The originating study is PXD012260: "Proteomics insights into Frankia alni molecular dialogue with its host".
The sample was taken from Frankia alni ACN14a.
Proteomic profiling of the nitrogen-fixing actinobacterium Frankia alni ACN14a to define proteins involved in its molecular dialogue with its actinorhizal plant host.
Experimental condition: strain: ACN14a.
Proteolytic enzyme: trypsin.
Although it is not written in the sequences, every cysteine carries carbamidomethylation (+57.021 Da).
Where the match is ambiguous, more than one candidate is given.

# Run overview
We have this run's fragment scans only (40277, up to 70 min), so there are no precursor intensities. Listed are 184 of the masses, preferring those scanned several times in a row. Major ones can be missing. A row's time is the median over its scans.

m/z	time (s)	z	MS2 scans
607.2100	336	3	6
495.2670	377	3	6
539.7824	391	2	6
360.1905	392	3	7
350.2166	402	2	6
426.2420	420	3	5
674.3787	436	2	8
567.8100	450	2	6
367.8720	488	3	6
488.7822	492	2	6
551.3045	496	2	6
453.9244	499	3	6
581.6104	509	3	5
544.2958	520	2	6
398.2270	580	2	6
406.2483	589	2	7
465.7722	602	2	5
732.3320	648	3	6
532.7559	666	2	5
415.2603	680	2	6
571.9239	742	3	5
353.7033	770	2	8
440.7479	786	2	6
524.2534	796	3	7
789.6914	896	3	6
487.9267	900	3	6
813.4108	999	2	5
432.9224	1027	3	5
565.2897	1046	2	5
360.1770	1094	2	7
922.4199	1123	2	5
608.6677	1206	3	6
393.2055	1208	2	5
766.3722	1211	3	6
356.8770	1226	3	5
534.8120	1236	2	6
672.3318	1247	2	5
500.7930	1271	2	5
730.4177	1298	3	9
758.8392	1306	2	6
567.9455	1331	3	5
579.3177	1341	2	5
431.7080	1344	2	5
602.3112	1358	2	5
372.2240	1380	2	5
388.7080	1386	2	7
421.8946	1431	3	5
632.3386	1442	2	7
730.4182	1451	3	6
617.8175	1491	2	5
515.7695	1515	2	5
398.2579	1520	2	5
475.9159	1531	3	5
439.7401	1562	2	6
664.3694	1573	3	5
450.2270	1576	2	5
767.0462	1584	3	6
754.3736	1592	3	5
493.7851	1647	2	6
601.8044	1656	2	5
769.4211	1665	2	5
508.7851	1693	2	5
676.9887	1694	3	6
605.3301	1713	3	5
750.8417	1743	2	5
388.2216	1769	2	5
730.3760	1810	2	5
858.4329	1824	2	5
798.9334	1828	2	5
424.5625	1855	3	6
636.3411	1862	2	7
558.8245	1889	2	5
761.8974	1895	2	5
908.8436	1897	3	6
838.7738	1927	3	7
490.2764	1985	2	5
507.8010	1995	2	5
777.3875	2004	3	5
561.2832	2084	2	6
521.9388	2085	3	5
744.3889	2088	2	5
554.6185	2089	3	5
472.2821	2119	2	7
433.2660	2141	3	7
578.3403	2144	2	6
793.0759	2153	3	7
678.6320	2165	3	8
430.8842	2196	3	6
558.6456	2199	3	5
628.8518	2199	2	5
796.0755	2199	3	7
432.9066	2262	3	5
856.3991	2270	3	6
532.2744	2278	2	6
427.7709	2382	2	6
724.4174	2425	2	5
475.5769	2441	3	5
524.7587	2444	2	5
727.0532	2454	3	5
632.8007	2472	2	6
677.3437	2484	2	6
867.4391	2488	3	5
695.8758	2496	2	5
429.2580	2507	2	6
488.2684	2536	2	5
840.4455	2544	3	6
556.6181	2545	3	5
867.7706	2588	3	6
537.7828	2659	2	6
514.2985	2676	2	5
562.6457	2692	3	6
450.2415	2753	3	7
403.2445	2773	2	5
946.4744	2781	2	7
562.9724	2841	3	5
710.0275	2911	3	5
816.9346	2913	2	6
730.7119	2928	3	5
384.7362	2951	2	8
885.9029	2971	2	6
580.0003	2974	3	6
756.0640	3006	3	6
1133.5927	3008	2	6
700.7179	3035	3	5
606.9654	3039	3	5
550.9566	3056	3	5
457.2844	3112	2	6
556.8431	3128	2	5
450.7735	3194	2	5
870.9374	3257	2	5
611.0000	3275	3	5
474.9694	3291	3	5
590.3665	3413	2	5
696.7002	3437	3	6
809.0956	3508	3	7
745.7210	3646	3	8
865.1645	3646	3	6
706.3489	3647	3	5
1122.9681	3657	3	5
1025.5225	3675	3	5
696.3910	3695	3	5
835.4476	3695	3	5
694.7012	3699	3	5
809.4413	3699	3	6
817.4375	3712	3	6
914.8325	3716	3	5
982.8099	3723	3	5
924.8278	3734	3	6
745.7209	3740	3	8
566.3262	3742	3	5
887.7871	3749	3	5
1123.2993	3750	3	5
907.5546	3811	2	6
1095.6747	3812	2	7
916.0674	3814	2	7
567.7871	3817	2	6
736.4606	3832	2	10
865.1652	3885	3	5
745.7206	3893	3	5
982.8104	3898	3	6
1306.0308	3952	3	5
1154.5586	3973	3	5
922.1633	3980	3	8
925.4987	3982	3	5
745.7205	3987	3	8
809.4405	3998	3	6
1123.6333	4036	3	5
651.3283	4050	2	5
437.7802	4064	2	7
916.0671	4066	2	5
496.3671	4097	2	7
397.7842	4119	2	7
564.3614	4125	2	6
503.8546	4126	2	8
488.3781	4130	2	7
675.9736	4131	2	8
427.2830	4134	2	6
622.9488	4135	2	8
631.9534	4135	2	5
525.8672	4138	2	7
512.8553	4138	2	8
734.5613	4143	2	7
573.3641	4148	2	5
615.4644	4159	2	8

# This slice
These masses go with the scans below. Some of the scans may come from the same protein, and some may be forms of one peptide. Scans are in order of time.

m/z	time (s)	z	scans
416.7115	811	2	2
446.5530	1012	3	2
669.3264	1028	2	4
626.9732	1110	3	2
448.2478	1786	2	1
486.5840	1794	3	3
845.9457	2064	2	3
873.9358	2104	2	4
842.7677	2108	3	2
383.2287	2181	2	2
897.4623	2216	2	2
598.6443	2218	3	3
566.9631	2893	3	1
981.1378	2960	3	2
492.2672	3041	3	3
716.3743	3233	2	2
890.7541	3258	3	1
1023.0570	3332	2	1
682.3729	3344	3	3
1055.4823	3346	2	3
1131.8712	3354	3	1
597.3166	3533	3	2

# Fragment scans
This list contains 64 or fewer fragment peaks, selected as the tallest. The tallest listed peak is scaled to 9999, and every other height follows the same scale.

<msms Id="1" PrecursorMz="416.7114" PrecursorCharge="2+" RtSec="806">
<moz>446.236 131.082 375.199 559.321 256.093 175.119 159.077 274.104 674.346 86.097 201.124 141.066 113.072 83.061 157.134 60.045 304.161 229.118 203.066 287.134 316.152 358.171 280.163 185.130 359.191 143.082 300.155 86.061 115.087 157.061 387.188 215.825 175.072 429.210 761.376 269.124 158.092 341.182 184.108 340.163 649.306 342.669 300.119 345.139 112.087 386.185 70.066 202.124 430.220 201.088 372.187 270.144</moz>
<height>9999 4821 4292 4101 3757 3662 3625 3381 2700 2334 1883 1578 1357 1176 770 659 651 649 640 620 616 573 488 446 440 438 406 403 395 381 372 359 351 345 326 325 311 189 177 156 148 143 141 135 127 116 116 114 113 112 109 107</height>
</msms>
Peptide matches:
1. ASDLAAER (prob. 0.99)
Explained peaks:
y4	446.236
a2	131.082
y3	375.199
y5	559.321
b3-18	256.093
y1	175.119
b2	159.077
b3	274.104
y6	674.346
immonium L/I	86.097
internal DL-28	201.124
b2-18	141.066
internal LA-28	157.134
immonium S	60.045
y2	304.161
internal DL	229.118
internal SD	203.066
y2-17	287.134
internal SDL	316.152
y3-17	358.171
y5(2+)	280.163
internal LA	185.130
a4	359.191
internal AA	143.082
internal DLA	300.155
internal AA-28	115.087
b4	387.188
internal SD-28	175.072
y4-17	429.210
y7	761.376
y1-17	158.092
immonium R-17	112.087
internal AE	201.088
y7-18(2+)	372.187

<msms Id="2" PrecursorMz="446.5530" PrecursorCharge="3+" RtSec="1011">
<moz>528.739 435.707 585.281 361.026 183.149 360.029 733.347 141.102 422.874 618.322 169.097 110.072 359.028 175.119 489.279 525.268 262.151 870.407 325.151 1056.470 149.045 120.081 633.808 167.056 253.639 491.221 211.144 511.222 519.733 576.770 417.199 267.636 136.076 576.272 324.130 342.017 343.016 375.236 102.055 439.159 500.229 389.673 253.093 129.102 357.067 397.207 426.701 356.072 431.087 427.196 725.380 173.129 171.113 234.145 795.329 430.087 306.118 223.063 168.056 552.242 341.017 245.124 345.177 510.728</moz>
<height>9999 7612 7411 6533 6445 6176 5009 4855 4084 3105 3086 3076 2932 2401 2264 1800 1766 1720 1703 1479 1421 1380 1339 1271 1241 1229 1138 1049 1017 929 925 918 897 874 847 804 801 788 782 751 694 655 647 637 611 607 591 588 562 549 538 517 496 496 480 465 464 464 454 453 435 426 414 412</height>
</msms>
Peptide matches:
1. APIGEHDENISR (prob. 0.99)
Explained peaks:
y9(2+)	528.739
y7(2+)	435.707
y10(2+)	585.281
internal PI-28	183.149
y6	733.347
a2	141.102
y11(3+)	422.874
y5	618.322
b2	169.097
immonium H	110.072
y1	175.119
y4	489.279
y2	262.151
y7	870.407
y9	1056.470
y11(2+)	633.808
y8-18(2+)	491.221
internal PI	211.144
y9-18(2+)	519.733
y10-17(2+)	576.770
y10-18(2+)	576.272
internal GEH	324.130
y3	375.236
immonium E	102.055
internal GEHD	439.159
y8(2+)	500.229
internal HD	253.093
internal PIGE	397.207
y7-18(2+)	426.701
y7-17(2+)	427.196
internal IG	171.113
internal GEH-18	306.118
y2-17	245.124

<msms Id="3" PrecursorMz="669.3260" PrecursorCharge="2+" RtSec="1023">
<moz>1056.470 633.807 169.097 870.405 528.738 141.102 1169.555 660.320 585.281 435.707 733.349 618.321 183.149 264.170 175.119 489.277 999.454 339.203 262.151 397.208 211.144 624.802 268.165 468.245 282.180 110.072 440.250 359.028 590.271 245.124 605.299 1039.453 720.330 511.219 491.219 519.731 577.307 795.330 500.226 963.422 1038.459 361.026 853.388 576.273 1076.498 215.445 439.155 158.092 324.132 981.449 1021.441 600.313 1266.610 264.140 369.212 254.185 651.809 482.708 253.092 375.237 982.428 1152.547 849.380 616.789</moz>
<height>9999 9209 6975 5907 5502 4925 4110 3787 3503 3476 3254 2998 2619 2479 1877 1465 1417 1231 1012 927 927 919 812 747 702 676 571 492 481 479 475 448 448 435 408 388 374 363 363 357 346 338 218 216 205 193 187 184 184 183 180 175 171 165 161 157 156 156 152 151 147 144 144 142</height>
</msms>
Same neutral mass as scan 2, at another charge and at about the same time. Shared peaks include scan 2's y6, y7, y7(2+), y8(2+), y9, y9(2+), y10(2+) and y11(2+).
Peptide matches:
1. APIGEHDENISR (prob. 0.99)
Explained peaks:
y9	1056.470
y11(2+)	633.807
b2	169.097
y7	870.405
y9(2+)	528.738
a2	141.102
y10	1169.555
precursor-18(2+)	660.320
y10(2+)	585.281
y7(2+)	435.707
y6	733.349
y5	618.321
internal PI-28	183.149
b3-18	264.170
y1	175.119
y4	489.277
y8	999.454
b4	339.203
y2	262.151
internal PIGE	397.208
internal PI	211.144
y11-18(2+)	624.802
internal PIG	268.165
b5	468.245
b3	282.180
immonium H	110.072
a5	440.250
y2-17	245.124
b6	605.299
y9-18 M+1	1039.453
b7	720.330
y8-18(2+)	491.219
y9-18(2+)	519.731
a6	577.307
y8(2+)	500.226
b9	963.422
y9-18	1038.459
y10-18(2+)	576.273
b10	1076.498
internal GEHD	439.155
y1-17	158.092
internal GEH	324.132
y5-18	600.313
y11	1266.610
a3	254.185
internal HD	253.092
y3	375.237
y8-17	982.428
b8	849.380

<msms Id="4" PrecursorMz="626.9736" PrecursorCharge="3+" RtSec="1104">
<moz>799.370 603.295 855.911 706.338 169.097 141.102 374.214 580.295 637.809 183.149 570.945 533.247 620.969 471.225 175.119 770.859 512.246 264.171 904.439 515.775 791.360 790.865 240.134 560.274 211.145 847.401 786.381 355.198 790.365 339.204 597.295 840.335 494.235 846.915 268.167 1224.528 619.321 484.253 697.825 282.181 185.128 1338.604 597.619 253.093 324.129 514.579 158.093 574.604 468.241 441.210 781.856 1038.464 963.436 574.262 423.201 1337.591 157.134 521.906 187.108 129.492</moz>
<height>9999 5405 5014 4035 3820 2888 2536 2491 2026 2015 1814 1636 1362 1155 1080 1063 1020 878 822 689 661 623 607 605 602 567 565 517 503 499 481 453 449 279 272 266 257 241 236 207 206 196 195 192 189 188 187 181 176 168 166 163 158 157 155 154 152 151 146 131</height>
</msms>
Against scan 3, this peptide measures about 541.26 Da heavier. The peaks in common include that scan's b2, b3, b4, b5 and y1. Shifted by that mass, divided by the ion's charge: scan 3's y7(2+) to 706.338 (y13(2+) here), y8(2+) to 770.859 (y14(2+) here), y9(2+) to 799.370 (y15(2+) here), y10(2+) to 855.911 (y16(2+) here), y11(2+) to 904.439 (y17(2+) here).
Peptide matches:
1. APIGEHDENISRADAAGR (prob. 0.99)
Explained peaks:
y15(2+)	799.370
y17(3+)	603.295
y16(2+)	855.911
y13(2+)	706.338
b2	169.097
a2	141.102
y4	374.214
y11(2+)	580.295
y12(2+)	637.809
internal PI-28	183.149
y16(3+)	570.945
y15(3+)	533.247
precursor-18(3+)	620.969
y1	175.119
y14(2+)	770.859
b3-18	264.171
y17(2+)	904.439
y10(2+)	515.775
y15-18(2+) M+2	791.360
y15-18(2+) M+1	790.865
y6	560.274
internal PI	211.145
y16-17(2+)	847.401
y8-17	786.381
y15-18(2+)	790.365
b4	339.204
internal PIG	268.167
y13-17(2+)	697.825
b3	282.181
internal HD	253.093
internal GEH	324.129
y1-17	158.093
b5	468.241

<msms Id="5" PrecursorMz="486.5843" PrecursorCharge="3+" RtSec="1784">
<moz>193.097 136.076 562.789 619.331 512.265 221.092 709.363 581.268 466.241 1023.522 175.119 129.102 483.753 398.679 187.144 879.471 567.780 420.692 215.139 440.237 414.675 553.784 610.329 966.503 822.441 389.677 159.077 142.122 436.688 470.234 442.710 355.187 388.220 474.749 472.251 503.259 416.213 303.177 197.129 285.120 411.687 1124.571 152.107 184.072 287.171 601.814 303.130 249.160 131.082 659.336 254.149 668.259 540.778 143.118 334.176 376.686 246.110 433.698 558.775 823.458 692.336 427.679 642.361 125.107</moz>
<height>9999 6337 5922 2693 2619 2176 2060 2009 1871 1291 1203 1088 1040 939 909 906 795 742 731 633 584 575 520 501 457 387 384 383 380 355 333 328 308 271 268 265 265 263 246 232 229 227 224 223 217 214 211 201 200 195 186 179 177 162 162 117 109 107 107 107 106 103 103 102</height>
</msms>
Peptide matches:
1. GYLTGSGLKDYQR (prob. 0.99)
Explained peaks:
a2	193.097
immonium Y	136.076
y10(2+)	562.789
y11(2+)	619.331
y9(2+)	512.265
b2	221.092
y5	709.363
y4	581.268
y3	466.241
y9	1023.522
y1	175.119
y8(2+)	483.753
internal LT-28	187.144
y7	879.471
internal LT	215.139
y7(2+)	440.237
y10-18(2+)	553.784
y11-18(2+)	610.329
y8	966.503
y6	822.441
internal TG	159.077
y5(2+)	355.187
y8-18(2+)	474.749
y9-18(2+)	503.259
y2	303.177
internal LT-18	197.129
y10	1124.571
internal TGSG	303.130
internal TG-28	131.082
b3	334.176
internal TGS	246.110
y5-17	692.336

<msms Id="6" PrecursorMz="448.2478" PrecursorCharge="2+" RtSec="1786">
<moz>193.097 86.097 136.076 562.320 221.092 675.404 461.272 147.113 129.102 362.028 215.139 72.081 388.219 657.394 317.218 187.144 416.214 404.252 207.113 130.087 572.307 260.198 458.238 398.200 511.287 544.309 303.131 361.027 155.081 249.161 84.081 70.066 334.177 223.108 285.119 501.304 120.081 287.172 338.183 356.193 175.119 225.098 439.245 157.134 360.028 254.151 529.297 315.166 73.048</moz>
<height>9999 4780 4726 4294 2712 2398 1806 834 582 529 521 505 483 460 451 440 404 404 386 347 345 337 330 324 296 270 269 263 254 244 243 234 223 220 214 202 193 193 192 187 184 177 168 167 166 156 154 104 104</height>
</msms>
Relative to scan 5, this peptide measures about 562.25 Da lighter. Recurring here: that scan's b2 and b3. Moved by the same mass: scan 5's y5 to 147.113 (y1 here), y6 to 260.198 (y2 here), y7 to 317.218 (y3 here), y8 to 404.252 (y4 here), y9 to 461.272 (y5 here).
Peptide matches:
1. GYLTGSGLK (prob. 0.99)
Explained peaks:
a2	193.097
immonium L/I	86.097
immonium Y	136.076
y6	562.320
b2	221.092
y7	675.404
y5	461.272
y1	147.113
y1-18	129.102
internal LT	215.139
y7-18	657.394
y3	317.218
internal LT-28	187.144
y4	404.252
y1-17	130.087
y2	260.198
y6-18	544.309
internal TGSG	303.131
immonium K-17	84.081
b3	334.177
precursor-18(2+)	439.245
internal GSGL	315.166

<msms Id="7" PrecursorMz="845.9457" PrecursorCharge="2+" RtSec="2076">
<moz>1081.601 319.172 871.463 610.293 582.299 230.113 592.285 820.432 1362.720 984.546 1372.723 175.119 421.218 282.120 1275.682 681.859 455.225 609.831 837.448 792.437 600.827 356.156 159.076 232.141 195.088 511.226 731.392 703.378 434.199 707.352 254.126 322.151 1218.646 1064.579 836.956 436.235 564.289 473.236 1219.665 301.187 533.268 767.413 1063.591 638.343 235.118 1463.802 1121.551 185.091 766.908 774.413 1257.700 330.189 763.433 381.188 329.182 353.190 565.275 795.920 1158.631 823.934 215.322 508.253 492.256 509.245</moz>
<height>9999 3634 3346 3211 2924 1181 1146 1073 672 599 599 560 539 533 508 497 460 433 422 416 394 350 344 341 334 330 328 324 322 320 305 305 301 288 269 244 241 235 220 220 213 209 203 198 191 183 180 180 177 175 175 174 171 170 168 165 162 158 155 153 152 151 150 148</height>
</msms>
Peptide matches:
1. TGAVSGHPLPAGLVDGSR (prob. 0.99)
Explained peaks:
y11	1081.601
y3	319.172
y9	871.463
b7	610.293
a7	582.299
b3	230.113
b7-18	592.285
b9	820.432
y14	1362.720
y10	984.546
b15	1372.723
y1	175.119
internal SGH	282.120
y13	1275.682
y14(2+)	681.859
b6-18	455.225
y12(2+)	609.831
a9	792.437
y12-18(2+)	600.827
b2	159.076
internal GH	195.088
y15(2+)	731.392
y7	703.378
y4	434.199
b8	707.352
y11-17	1064.579
y9(2+)	436.235
b6	473.236
a4	301.187
y5	533.268
y16(2+) M+1	767.413
y11-18	1063.591
y13(2+)	638.343
internal HP	235.118
y16(2+)	766.908
y8	774.413
b14	1257.700
internal VSGH	381.188
b4	329.182
b13	1158.631

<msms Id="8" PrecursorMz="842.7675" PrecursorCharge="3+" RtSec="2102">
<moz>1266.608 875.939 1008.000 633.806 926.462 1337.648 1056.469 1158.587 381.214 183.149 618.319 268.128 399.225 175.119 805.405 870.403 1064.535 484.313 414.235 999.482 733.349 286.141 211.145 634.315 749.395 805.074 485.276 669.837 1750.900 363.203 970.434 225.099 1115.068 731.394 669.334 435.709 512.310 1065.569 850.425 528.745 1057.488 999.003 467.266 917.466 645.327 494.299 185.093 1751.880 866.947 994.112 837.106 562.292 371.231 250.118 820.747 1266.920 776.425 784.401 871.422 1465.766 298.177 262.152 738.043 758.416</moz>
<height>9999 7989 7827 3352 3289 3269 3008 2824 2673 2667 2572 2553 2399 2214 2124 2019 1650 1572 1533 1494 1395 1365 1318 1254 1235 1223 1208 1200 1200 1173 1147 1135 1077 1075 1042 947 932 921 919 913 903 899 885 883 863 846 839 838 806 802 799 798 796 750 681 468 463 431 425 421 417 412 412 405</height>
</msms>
Relative to scan 3, the neutral mass is about 1188.64 Da heavier. The peaks in common include that scan's y5, y6, y7, y7(2+), y9, y9(2+), y11 and y11(2+).
Peptide matches:
1. LPSTIYTPSTKAPIGEHDENISR (prob. 0.99)
Explained peaks:
y11	1266.608
y16(2+)	875.939
y18(2+)	1008.000
y11(2+)	633.806
y17(2+)	926.462
y12	1337.648
y9	1056.469
y21(2+)	1158.587
b4-18	381.214
a2	183.149
y5	618.319
internal PST-18	268.128
b4	399.225
y1	175.119
y22(3+) M+1	805.405
y7	870.403
y19(2+)	1064.535
a5	484.313
internal PSTK	414.235
y18-17(2+)	999.482
y6	733.349
internal PST	286.141
b2	211.145
y22(3+)	805.074
internal PSTKA	485.276
y12(2+) M+1	669.837
y16	1750.900
y20(2+)	1115.068
y12(2+)	669.334
y7(2+)	435.709
b5	512.310
y9(2+)	528.745
y18-18(2+)	999.003
y17-18(2+)	917.466
b5-18	494.299
internal PS	185.093
y16-18(2+)	866.947
precursor-17(3+)	837.106
internal PSTIY	562.292
a4	371.231
b7	776.425
y13	1465.766
b3	298.177
y2	262.152
b7-18	758.416

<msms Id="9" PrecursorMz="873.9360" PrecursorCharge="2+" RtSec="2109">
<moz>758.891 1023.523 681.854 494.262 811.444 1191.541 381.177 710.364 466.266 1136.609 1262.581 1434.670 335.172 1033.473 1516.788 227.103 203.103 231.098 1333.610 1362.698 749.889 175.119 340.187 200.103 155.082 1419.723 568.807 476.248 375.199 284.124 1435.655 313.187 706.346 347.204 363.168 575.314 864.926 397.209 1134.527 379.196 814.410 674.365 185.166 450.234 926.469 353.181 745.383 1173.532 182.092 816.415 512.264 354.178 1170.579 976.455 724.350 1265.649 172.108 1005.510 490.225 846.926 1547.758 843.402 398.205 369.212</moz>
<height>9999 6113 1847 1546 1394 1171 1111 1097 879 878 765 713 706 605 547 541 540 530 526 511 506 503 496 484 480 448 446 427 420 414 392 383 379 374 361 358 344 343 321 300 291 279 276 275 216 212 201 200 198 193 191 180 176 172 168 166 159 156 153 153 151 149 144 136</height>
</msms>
Peptide matches:
1. TEPGPELPDHVVEATR (prob. 0.99)
Explained peaks:
y14(2+)	758.891
y9	1023.523
y12(2+)	681.854
internal PGPEL	494.262
y7	811.444
internal EPGP	381.177
y13(2+)	710.364
y10	1136.609
y14	1516.788
internal EP	227.103
a2	203.103
b2	231.098
y12	1362.698
y14-18(2+)	749.889
y1	175.119
internal PEL	340.187
internal PG	155.082
y13	1419.723
y10(2+)	568.807
y4	476.248
internal EPG	284.124
b7-18	706.346
y3	347.204
y5	575.314
precursor-18(2+)	864.926
internal GPEL	397.209
y15-18(2+)	814.410
y8	926.469
y9(2+)	512.264
b7	724.350
y11	1265.649
y9-18	1005.510
Looks chimeric with: QAITAAGTGCAAALDAER/2 at m/z 873.93, with b2 200.103, b3 313.187, y3 375.199, y4 490.225, y7 745.383, y9 976.455, y10 1033.473, y11 1134.527, y12 1191.541, y13 1262.581, y14 1333.610, y15 1434.670, y16 1547.758

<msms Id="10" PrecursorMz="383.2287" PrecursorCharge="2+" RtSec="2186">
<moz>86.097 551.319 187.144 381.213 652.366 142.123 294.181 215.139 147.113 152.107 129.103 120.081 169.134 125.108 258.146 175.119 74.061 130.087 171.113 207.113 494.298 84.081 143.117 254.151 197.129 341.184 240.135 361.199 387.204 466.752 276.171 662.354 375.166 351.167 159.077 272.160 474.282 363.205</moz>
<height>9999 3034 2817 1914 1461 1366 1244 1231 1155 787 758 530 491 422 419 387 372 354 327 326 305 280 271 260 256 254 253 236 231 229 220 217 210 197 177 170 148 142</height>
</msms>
Peptide matches:
1. LTGISFK (prob. 0.99)
Explained peaks:
immonium L/I	86.097
y5	551.319
a2	187.144
y3	381.213
y6	652.366
y2	294.181
b2	215.139
y1	147.113
y1-18	129.103
immonium F	120.081
internal GIS	258.146
immonium T	74.061
y1-17	130.087
internal GI	171.113
y4	494.298
immonium K-17	84.081
internal GI-28	143.117
b3-18	254.151
b2-18	197.129
internal GIS-18	240.135
y2-18	276.171
internal TG	159.077
b3	272.160
y3-18	363.205

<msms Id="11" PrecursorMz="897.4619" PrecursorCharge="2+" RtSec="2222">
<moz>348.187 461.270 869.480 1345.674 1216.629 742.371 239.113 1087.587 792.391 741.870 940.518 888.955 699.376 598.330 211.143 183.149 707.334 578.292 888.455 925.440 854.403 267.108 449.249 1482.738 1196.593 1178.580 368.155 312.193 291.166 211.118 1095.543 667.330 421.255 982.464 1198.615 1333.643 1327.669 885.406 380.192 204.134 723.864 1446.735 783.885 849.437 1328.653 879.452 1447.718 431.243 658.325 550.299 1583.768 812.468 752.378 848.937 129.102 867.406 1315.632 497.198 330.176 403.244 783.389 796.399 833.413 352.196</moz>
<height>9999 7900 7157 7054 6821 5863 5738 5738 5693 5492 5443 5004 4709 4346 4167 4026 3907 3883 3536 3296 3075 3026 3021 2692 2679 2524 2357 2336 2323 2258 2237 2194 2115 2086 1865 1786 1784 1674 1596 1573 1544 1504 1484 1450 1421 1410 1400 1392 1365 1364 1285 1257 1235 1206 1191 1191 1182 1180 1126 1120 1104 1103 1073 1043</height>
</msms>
Peptide matches:
1. PLTHEEFAGLTHLGSGK (prob. 0.99)
Explained peaks:
y4	348.187
y5	461.270
y9	869.480
y13	1345.674
y12	1216.629
y14(2+) M+1	742.371
internal TH	239.113
y11	1087.587
y15(2+)	792.391
y14(2+)	741.870
y10	940.518
precursor-17(2+)	888.955
y7	699.376
y6	598.330
b2	211.143
a2	183.149
b6	707.334
b5	578.292
precursor-18(2+)	888.455
b8	925.440
b7	854.403
internal HE	267.108
b4	449.249
y14	1482.738
b11	1196.593
b11-18	1178.580
internal THE	368.155
b3	312.193
y3	291.166
internal TH-28	211.118
b10	1095.543
b12(2+)	667.330
a4	421.255
b9	982.464
y12-18	1198.615
b12	1333.643
y13-18	1327.669
y2	204.134
b13(2+)	723.864
b13	1446.735
y15-17(2+)	783.885
y16(2+) M+1	849.437
y13-17	1328.653
b4-18	431.243
b12-18(2+)	658.325
a5	550.299
y15	1583.768
y8	812.468
b14(2+)	752.378
y16(2+)	848.937
y1-18	129.102
b12-18	1315.632
internal THEE	497.198
y4-18	330.176
y15-18(2+)	783.389
internal LTH	352.196

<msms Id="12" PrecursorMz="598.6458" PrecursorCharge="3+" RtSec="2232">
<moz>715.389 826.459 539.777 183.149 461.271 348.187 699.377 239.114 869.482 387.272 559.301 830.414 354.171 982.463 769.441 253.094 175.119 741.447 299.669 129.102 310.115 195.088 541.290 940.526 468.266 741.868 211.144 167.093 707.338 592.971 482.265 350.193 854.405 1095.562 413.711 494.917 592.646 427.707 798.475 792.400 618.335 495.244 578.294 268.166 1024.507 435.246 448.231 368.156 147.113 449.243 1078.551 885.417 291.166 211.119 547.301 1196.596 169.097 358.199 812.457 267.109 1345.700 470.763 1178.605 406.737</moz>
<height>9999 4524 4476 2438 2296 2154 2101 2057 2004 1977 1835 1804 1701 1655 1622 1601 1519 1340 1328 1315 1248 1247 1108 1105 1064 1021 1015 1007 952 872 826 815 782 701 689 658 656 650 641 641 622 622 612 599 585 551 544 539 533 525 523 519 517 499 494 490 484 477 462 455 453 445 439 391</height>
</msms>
The same neutral mass as scan 11, at another charge and at about the same time. The peaks in common include scan 11's y4, y5, y7, y8, y9, y10, y14(2+) and y15(2+).
Peptide matches:
1. PLTHEEFAGLTHLGSGK (prob. 0.99)
Explained peaks:
a2	183.149
y5	461.271
y4	348.187
y7	699.377
y9	869.482
b6(2+)	354.171
b9	982.463
y6(2+)	299.669
y1-18	129.102
y10	940.526
y14(2+)	741.868
b2	211.144
b6	707.338
precursor-17(3+)	592.971
y7(2+)	350.193
b7	854.405
b10	1095.562
y14(3+)	494.917
precursor-18(3+)	592.646
b7(2+)	427.707
y15(2+)	792.400
b5	578.294
y9(2+)	435.246
internal THE	368.156
y1	147.113
y3	291.166
b11	1196.596
y8	812.457
y10(2+)	470.763
y8(2+)	406.737

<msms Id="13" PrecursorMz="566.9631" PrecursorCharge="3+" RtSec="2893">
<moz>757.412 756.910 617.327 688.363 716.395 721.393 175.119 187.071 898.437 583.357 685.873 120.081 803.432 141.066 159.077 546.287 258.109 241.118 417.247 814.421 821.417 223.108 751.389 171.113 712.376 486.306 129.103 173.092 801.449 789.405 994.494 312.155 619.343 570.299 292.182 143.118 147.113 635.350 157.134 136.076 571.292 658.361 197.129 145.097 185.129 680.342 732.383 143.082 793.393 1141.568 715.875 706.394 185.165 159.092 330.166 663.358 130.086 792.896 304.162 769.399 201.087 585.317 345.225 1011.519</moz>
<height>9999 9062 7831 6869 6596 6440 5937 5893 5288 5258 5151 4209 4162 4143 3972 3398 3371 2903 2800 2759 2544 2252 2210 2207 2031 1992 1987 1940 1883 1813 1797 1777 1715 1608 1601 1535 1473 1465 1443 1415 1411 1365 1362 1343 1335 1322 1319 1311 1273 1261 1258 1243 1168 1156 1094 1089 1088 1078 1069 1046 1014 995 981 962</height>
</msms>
Peptide matches:
1. ADAAGRVGAELAAELER (prob. 0.99)
Explained peaks:
y15(2+) M+1	757.412
y15(2+)	756.910
y5	617.327
y6	688.363
y14(2+)	721.393
y1	175.119
b2	187.071
b10	898.437
y13(2+)	685.873
a2	159.077
y4	546.287
b3	258.109
y3	417.247
y16(2+)	814.421
b9-18	751.389
internal AE-28	173.092
y7	801.449
b11-17	994.494
internal LA-28	157.134
internal LA	185.129
b8-18	680.342
internal AA	143.082
y2	304.162
b9	769.399
internal AE	201.087
b11	1011.519

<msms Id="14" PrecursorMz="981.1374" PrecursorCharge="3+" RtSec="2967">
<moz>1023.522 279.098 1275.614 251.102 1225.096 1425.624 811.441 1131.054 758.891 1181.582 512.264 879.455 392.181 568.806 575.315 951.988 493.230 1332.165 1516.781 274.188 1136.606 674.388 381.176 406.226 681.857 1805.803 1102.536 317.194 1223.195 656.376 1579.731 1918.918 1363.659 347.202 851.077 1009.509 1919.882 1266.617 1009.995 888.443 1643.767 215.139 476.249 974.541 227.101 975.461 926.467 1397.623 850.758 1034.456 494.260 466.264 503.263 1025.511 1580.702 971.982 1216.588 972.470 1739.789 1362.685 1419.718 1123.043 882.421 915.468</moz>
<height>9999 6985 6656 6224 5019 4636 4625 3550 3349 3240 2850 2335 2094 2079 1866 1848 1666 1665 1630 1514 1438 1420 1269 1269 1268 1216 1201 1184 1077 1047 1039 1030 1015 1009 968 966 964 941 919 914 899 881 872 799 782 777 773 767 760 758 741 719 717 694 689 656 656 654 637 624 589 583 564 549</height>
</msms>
Compared with scan 9, the neutral mass is about 1194.53 Da heavier. Recurring here: that scan's y9(2+), y10, y10(2+), y12, y12(2+), y13, y14 and y14(2+). Shifted by that mass: scan 9's b2 to 1425.624 (b12 here).
Peptide matches:
1. DYLTSTGWDRTEPGPELPDHVVEATR (prob. 0.99)
Explained peaks:
y9	1023.522
b2	279.098
y23(2+)	1275.614
a2	251.102
y22(2+)	1225.096
b12	1425.624
y7	811.441
y20(2+)	1131.054
y14(2+)	758.891
y21(2+)	1181.582
y9(2+)	512.264
b3	392.181
y10(2+)	568.806
y5	575.315
y17(2+)	951.988
b4	493.230
y24(2+)	1332.165
y14	1516.781
y10	1136.606
y6	674.388
internal EPGP	381.176
y7(2+)	406.226
y12(2+)	681.857
b16	1805.803
y19(2+)	1102.536
y6-18	656.376
b14	1579.731
y3	347.202
y18(2+)	1009.509
y23-18(2+)	1266.617
y24(3+)	888.443
internal LT	215.139
y4	476.249
internal EP	227.101
precursor-17(3+)	975.461
y8	926.467
internal PGPEL	494.260
y9-18(2+)	503.263
y22-17(2+)	1216.588
y12	1362.685
y13	1419.718

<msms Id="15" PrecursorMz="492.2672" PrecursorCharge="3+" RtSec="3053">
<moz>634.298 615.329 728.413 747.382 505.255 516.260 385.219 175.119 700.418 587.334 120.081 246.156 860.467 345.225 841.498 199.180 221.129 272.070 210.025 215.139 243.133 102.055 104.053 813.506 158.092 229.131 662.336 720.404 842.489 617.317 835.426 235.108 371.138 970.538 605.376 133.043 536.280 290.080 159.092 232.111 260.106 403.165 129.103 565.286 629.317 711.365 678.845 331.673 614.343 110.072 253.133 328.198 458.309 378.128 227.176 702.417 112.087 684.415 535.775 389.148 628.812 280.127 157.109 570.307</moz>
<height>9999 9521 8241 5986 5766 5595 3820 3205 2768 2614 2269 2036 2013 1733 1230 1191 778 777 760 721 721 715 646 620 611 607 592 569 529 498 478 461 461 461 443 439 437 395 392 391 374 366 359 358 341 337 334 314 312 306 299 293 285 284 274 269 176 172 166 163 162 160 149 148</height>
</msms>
Peptide matches:
1. RLDMVLIECVAR (prob. 0.99)
Explained peaks:
y5	634.298
b5	615.329
b6	728.413
y6	747.382
y4	505.255
b4	516.260
b3	385.219
y1	175.119
a6	700.418
a5	587.334
y2	246.156
y7	860.467
y3	345.225
b7	841.498
internal LI-28	199.180
internal EC-18	272.070
internal IE-28	215.139
internal IE	243.133
immonium E	102.055
immonium M	104.053
a7	813.506
y1-17	158.092
y2-17	229.131
internal ECV-18	371.138
b8	970.538
immonium C(cam)	133.043
internal EC	290.080
internal CV-28	232.111
internal CV	260.106
internal IEC	403.165
y4(2+)	253.133
y3-17	328.198
internal LI	227.176
immonium R-17	112.087
internal ECV	389.148
y1-18	157.109

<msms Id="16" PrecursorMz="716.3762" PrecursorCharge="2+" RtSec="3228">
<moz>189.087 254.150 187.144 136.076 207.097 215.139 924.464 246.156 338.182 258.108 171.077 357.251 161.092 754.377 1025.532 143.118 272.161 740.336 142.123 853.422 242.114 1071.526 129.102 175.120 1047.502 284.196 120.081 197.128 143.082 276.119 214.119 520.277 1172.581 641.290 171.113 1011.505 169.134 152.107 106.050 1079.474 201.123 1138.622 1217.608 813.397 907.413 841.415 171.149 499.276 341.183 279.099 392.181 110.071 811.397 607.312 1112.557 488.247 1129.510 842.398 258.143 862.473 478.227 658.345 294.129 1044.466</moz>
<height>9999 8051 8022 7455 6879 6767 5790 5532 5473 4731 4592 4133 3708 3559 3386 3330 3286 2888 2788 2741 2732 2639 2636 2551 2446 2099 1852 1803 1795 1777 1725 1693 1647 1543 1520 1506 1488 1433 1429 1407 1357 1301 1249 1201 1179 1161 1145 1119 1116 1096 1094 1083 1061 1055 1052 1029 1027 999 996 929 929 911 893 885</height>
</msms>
Compared with scan 10, this peptide measures about 666.30 Da heavier. Shared peaks include that scan's b2 and b3. Moved by the same mass: scan 10's y1 to 813.397 (y7 here), y3 to 1047.502 (y9 here), y5 to 1217.608 (y11 here).
Peptide matches:
1. LTGISFKDYLSTS (prob. 0.90)
Explained peaks:
y2-18	189.087
b3-18	254.150
a2	187.144
immonium Y	136.076
y2	207.097
b2	215.139
b9	1025.532
internal GI-28	143.118
b3	272.161
y9	1047.502
immonium F	120.081
b2-18	197.128
y3-18	276.119
internal KDYL	520.277
internal GI	171.113
y1	106.050
internal IS	201.123
b10	1138.622
y11	1217.608
y7	813.397
internal DY	279.099
internal DYL	392.181
internal GIS	258.143
b8	862.473
internal SFKD	478.227
y3	294.129

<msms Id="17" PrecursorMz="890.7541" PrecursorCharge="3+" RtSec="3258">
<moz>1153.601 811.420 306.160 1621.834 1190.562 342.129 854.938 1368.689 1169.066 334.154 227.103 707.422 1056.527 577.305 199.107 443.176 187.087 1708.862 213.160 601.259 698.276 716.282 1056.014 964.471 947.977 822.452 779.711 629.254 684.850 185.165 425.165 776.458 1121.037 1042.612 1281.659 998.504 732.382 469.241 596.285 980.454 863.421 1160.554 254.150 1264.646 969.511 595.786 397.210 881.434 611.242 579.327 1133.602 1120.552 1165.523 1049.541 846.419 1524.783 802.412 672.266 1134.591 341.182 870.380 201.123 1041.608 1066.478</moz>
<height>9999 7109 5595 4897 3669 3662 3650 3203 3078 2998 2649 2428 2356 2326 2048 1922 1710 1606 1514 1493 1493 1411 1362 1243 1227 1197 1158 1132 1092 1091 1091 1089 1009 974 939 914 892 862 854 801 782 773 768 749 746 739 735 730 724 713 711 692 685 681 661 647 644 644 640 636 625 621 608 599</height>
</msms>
Peptide matches:
1. FWPEDTWSPGVSQPSFDKQYIR (prob. 0.90)
Explained peaks:
y9	1153.601
y14(2+)	811.420
a2	306.160
y14	1621.834
internal PED	342.129
y15(2+)	854.938
y11	1368.689
y20(2+)	1169.066
b2	334.154
internal PE	227.103
y5	707.422
y9(2+)	577.305
internal PE-28	199.107
internal PEDT	443.176
y15	1708.862
y18(2+)	1056.014
y16(2+)	947.977
y6	822.452
y20(3+)	779.711
internal PEDTW	629.254
y11(2+)	684.850
y10	1281.659
y17(2+)	998.504
internal PGVSQ	469.241
y20-17(2+)	1160.554
internal PGV	254.150
y10-17	1264.646
y7	969.511
y4	579.327
y15-17(2+)	846.419
y13	1524.783
y14-18(2+)	802.412
internal SPGV	341.182

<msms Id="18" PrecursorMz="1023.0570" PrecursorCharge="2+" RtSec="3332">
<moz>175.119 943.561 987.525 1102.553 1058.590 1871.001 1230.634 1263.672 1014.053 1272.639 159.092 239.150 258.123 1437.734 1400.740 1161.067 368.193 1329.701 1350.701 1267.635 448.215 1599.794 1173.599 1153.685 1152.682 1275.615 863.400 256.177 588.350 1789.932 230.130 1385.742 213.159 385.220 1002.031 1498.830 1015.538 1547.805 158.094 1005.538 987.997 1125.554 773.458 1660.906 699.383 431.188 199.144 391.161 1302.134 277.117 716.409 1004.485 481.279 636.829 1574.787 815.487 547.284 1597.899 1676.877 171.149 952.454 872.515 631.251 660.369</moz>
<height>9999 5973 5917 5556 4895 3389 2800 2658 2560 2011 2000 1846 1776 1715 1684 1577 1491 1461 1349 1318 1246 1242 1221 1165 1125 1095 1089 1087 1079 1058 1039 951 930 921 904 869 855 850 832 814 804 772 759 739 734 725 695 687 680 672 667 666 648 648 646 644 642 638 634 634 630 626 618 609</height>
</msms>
Peptide matches:
1. VRELFAVGDDAVLLVASDR (prob. 0.99)
Explained peaks:
y1	175.119
y9	943.561
b9	987.525
b10	1102.553
y10	1058.590
b18	1871.001
y12	1230.634
precursor-18(2+)	1014.053
b2-17	239.150
y14	1400.740
b3-17	368.193
y13	1329.701
y4	448.215
b11	1173.599
b2	256.177
y17	1789.932
b13	1385.742
internal VL	213.159
b3	385.220
b14	1498.830
y15	1547.805
y1-17	158.094
y7	773.458
y16	1660.906
b6-17	699.383
y4-17	431.188
b6	716.409
b4-17	481.279
b12(2+)	636.829
b7	815.487
y5	547.284
b15	1597.899
y6	660.369
Looks chimeric with: WAFENVAFEAGGVDHSSPGSSFTVGGSIVR/3 at m/z 1023.16, with b2 258.123, y6 588.350, y13 1263.672, y14 1350.701, y15 1437.734, y16 1574.787

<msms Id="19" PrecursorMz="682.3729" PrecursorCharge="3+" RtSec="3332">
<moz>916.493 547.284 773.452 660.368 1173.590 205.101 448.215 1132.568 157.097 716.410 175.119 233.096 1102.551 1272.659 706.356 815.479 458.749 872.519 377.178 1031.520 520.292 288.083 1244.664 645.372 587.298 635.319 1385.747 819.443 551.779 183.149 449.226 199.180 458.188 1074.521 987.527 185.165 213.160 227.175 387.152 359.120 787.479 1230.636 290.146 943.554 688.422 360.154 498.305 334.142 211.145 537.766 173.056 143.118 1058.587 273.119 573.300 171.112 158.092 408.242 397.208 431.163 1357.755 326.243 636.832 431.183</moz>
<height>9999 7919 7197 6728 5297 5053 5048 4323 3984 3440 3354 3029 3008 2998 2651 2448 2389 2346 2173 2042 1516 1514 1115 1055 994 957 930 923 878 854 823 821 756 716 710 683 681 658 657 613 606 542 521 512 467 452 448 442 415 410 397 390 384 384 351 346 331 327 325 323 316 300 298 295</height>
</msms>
Same neutral mass as scan 18, in a different charge state and at about the same time. The peaks in common include that scan's y1, y4, y5, y6, y7, y9, y10 and y12.
Peptide matches:
1. VRELFAVGDDAVLLVASDR (prob. 0.99)
Explained peaks:
y5	547.284
y7	773.452
y6	660.368
b11	1173.590
y4	448.215
internal VG	157.097
b6	716.410
y1	175.119
b10	1102.551
b12	1272.659
b7	815.479
y8	872.519
y3	377.178
internal GDD	288.083
a12	1244.664
b5	645.372
b11(2+)	587.298
b13	1385.747
b10(2+)	551.779
internal LL-28	199.180
b9	987.527
internal VL-28	185.165
internal VL	213.160
internal LL	227.175
internal VGDD	387.152
internal GDDA	359.120
a7	787.479
y12	1230.636
y2	290.146
y9	943.554
y3-17	360.154
b4	498.305
internal GD	173.056
internal AV-28	143.118
y10	1058.587
y2-17	273.119
internal AV	171.112
y1-17	158.092
b7(2+)	408.242
a13	1357.755
internal VLL	326.243
b12(2+)	636.832
Looks chimeric with: TMTDPIADMLTR/2 at m/z 682.83, with b2 233.096, b3 334.142, y4 520.292, y5 635.319, y6 706.356, y7 819.443, y8 916.493, y9 1031.520, y10 1132.568

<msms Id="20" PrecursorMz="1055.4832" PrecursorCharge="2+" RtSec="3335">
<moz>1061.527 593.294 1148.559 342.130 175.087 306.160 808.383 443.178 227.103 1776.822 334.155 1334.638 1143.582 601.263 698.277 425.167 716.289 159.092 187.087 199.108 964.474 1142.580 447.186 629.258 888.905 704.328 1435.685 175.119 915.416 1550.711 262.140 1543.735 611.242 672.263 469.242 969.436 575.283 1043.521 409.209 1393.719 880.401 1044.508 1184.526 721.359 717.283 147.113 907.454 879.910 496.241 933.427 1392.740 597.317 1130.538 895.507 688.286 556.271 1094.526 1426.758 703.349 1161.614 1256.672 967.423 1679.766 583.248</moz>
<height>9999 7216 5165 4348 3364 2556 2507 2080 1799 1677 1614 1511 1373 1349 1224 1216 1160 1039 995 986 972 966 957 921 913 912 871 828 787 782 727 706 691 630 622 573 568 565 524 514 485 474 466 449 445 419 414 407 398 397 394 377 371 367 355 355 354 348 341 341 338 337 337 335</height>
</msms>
Relative to scan 17, the neutral mass is about 560.29 Da lighter. Recurring here: scan 17's b2. Moved by the same mass: scan 17's y10 to 721.359 (y6 here), y11 to 808.383 (y7 here), y13 to 964.474 (y9 here), y14 to 1061.527 (y10 here), y15 to 1148.559 (y11 here).
Peptide matches:
1. FWPEDTWSPGVSQPSFDK (prob. 0.99)
Explained peaks:
y10	1061.527
y5	593.294
y11	1148.559
internal PED	342.130
a2	306.160
y7	808.383
internal PEDT	443.178
internal PE	227.103
y16	1776.822
b2	334.155
y12	1334.638
internal PEDTWS	716.289
immonium W	159.092
internal PE-28	199.108
y9	964.474
internal PSFD	447.186
internal PEDTW	629.258
y16(2+)	888.905
y6-17	704.328
y13	1435.685
y14	1550.711
y2	262.140
internal PGVSQ	469.242
y5-18	575.283
y10-18	1043.521
y3	409.209
y16-17(2+)	880.401
y10-17	1044.508
y6	721.359
y1	147.113
y8	907.454
y16-18(2+)	879.910
y4	496.241
y11-18	1130.538
y15	1679.766

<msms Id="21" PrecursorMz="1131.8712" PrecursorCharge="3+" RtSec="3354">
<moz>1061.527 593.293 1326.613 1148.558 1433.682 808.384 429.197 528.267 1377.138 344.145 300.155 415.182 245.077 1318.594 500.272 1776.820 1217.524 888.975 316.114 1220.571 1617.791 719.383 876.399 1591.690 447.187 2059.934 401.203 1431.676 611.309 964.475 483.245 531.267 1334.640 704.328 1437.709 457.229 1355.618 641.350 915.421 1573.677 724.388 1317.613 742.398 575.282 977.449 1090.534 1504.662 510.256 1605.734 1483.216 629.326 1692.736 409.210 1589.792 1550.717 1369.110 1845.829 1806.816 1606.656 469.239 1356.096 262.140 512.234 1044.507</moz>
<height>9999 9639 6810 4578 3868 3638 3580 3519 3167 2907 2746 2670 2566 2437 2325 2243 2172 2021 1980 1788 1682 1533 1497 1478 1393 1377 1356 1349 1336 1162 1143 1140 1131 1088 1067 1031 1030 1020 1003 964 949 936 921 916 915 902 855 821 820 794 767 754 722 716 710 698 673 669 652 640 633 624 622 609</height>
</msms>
Against scan 20, this peptide measures about 1283.64 Da heavier. Shared peaks include that scan's y5, y7, y9, y10, y11, y12, y14 and y16. Moved by the same mass: that scan's b2 to 1617.791 (b14 here).
Peptide matches:
1. LADEVLTPDSSRFWPEDTWSPGVSQPSFDK (prob. 0.99)
Explained peaks:
y10	1061.527
y5	593.293
y23(2+)	1326.613
y11	1148.558
y25(2+)	1433.682
y7	808.384
b4	429.197
b5	528.267
y24(2+)	1377.138
internal DEV	344.145
b3	300.155
internal ADEV	415.182
internal DE	245.077
a5	500.272
y16	1776.820
internal ADE	316.114
y21(2+)	1220.571
b14	1617.791
internal PSFD	447.187
a4	401.203
y9	964.475
y10(2+)	531.267
y12	1334.640
y6-17	704.328
internal DEVL	457.229
b6	641.350
b7-18	724.388
y12-17	1317.613
b7	742.398
y5-18	575.282
b5-18	510.256
y26(2+)	1483.216
y3	409.210
a14	1589.792
y14	1550.717
internal PGVSQ	469.239
y2	262.140
y10-17	1044.507

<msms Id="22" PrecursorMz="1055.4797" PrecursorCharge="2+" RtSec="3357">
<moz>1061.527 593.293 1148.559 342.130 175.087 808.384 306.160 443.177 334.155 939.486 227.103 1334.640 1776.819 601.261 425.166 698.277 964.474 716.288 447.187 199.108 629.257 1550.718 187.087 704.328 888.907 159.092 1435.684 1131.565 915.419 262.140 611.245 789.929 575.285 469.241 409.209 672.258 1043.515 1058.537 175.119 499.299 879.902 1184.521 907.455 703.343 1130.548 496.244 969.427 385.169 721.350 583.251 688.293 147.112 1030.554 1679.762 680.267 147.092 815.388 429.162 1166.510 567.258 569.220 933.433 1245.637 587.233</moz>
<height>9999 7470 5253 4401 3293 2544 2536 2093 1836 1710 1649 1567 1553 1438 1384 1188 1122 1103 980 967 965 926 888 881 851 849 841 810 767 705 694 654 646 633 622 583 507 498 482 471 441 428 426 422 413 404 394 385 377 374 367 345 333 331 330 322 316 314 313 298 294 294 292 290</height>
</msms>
The same precursor as scan 20 and at about the same time. Shared peaks include that scan's y10, y11, y12, y13, y14, y15, y16 and y16(2+).
Peptide matches:
1. FWPEDTWSPGVSQPSFDK (prob. 0.99)
Explained peaks:
y10	1061.527
y5	593.293
y11	1148.559
internal PED	342.130
y7	808.384
a2	306.160
internal PEDT	443.177
b2	334.155
internal PE	227.103
y12	1334.640
y16	1776.819
y9	964.474
internal PEDTWS	716.288
internal PSFD	447.187
internal PE-28	199.108
internal PEDTW	629.257
y14	1550.718
y6-17	704.328
y16(2+)	888.907
immonium W	159.092
y13	1435.684
y2	262.140
y5-18	575.285
internal PGVSQ	469.241
y3	409.209
y10-18	1043.515
y16-18(2+)	879.902
y8	907.455
y6-18	703.343
y11-18	1130.548
y4	496.244
y6	721.350
y1	147.112
y15	1679.762

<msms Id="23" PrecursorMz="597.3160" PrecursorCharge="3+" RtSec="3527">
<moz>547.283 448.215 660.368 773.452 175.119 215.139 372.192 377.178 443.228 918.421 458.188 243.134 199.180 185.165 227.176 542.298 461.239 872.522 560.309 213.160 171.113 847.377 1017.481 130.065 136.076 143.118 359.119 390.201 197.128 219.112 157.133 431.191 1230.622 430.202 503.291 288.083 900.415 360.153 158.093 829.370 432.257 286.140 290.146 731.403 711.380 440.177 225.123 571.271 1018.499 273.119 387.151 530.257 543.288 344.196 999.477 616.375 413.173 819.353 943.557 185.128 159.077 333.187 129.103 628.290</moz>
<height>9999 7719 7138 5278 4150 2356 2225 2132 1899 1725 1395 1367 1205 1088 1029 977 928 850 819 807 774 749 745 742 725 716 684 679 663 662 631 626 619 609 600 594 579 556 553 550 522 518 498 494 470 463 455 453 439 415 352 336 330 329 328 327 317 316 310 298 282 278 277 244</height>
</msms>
Compared with scan 19, the neutral mass is about 255.17 Da lighter. The peaks in common include scan 19's y3, y4, y5, y6, y7, y8, y9 and y12. Moved by the same mass: scan 19's b4 to 243.134 (b2 here), b5 to 390.201 (b3 here), b6 to 461.239 (b4 here), b7 to 560.309 (b5 here), b10 to 847.377 (b8 here).
Peptide matches:
1. ELFAVGDDAVLLVASDR (prob. 0.99)
Explained peaks:
y5	547.283
y4	448.215
y6	660.368
y7	773.452
y1	175.119
a2	215.139
b3-18	372.192
y3	377.178
b4-18	443.228
b9	918.421
b2	243.134
internal LL-28	199.180
internal VL-28	185.165
internal LL	227.176
b5-18	542.298
b4	461.239
y8	872.522
b5	560.309
internal VL	213.160
internal AV	171.113
b8	847.377
b10	1017.481
internal AV-28	143.118
internal GDDA	359.119
b3	390.201
internal FA	219.112
y4-17	431.191
y12	1230.622
y4-18	430.202
internal GDD	288.083
b9-18	900.415
y3-17	360.153
y1-17	158.093
b8-18	829.370
internal DAV	286.140
y2	290.146
b2-18	225.123
y2-17	273.119
internal VGDD	387.151
y5-17	530.257
b10-18	999.477
y9	943.557
internal AS	159.077
Looks chimeric with: AIALSLAEAGYDLAVSAR/3 at m/z 597.66, with b2 185.128, y3 333.187, y4 432.257, y5 503.291, y6 616.375, y7 731.403

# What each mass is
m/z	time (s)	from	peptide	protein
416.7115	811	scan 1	ASDLAAER	purC
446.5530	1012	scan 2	APIGEHDENISR	purC
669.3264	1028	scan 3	APIGEHDENISR	purC
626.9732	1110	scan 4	APIGEHDENISRADAAGR	purC
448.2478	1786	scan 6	GYLTGSGLK	purC
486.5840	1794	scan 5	GYLTGSGLKDYQR	purC
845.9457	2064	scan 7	TGAVSGHPLPAGLVDGSR	purC
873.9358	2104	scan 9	TEPGPELPDHVVEATR	purC
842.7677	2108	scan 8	LPSTIYTPSTKAPIGEHDENISR	purC
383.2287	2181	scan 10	LTGISFK	purC
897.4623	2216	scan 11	PLTHEEFAGLTHLGSGK	purC
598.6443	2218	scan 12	PLTHEEFAGLTHLGSGK	purC
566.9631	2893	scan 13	ADAAGRVGAELAAELER	purC
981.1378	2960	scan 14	DYLTSTGWDRTEPGPELPDHVVEATR	purC
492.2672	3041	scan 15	RLDMVLIECVAR	purC
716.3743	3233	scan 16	LTGISFKDYLSTS	purC
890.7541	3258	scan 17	FWPEDTWSPGVSQPSFDKQYIR	purC
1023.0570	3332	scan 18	VRELFAVGDDAVLLVASDR	purC
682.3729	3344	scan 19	VRELFAVGDDAVLLVASDR	purC
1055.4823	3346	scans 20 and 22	FWPEDTWSPGVSQPSFDK	purC
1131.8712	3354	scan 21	LADEVLTPDSSRFWPEDTWSPGVSQPSFDK	purC
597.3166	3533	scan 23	ELFAVGDDAVLLVASDR	purC

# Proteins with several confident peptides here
- Scans 1, 2, 3, 4, 5, 6, 7, 8, 9, 10, 11, 12, 13, 14, 15, 16, 17, 18, 19, 20, 21, 22 and 23: 19 peptides of Phosphoribosylaminoimidazole-succinocarboxamide synthase (purC, Q0RB96). These scans cover residues 2-37, 103-185, 194-201, 222-281 and 291-303 of its 303 residues.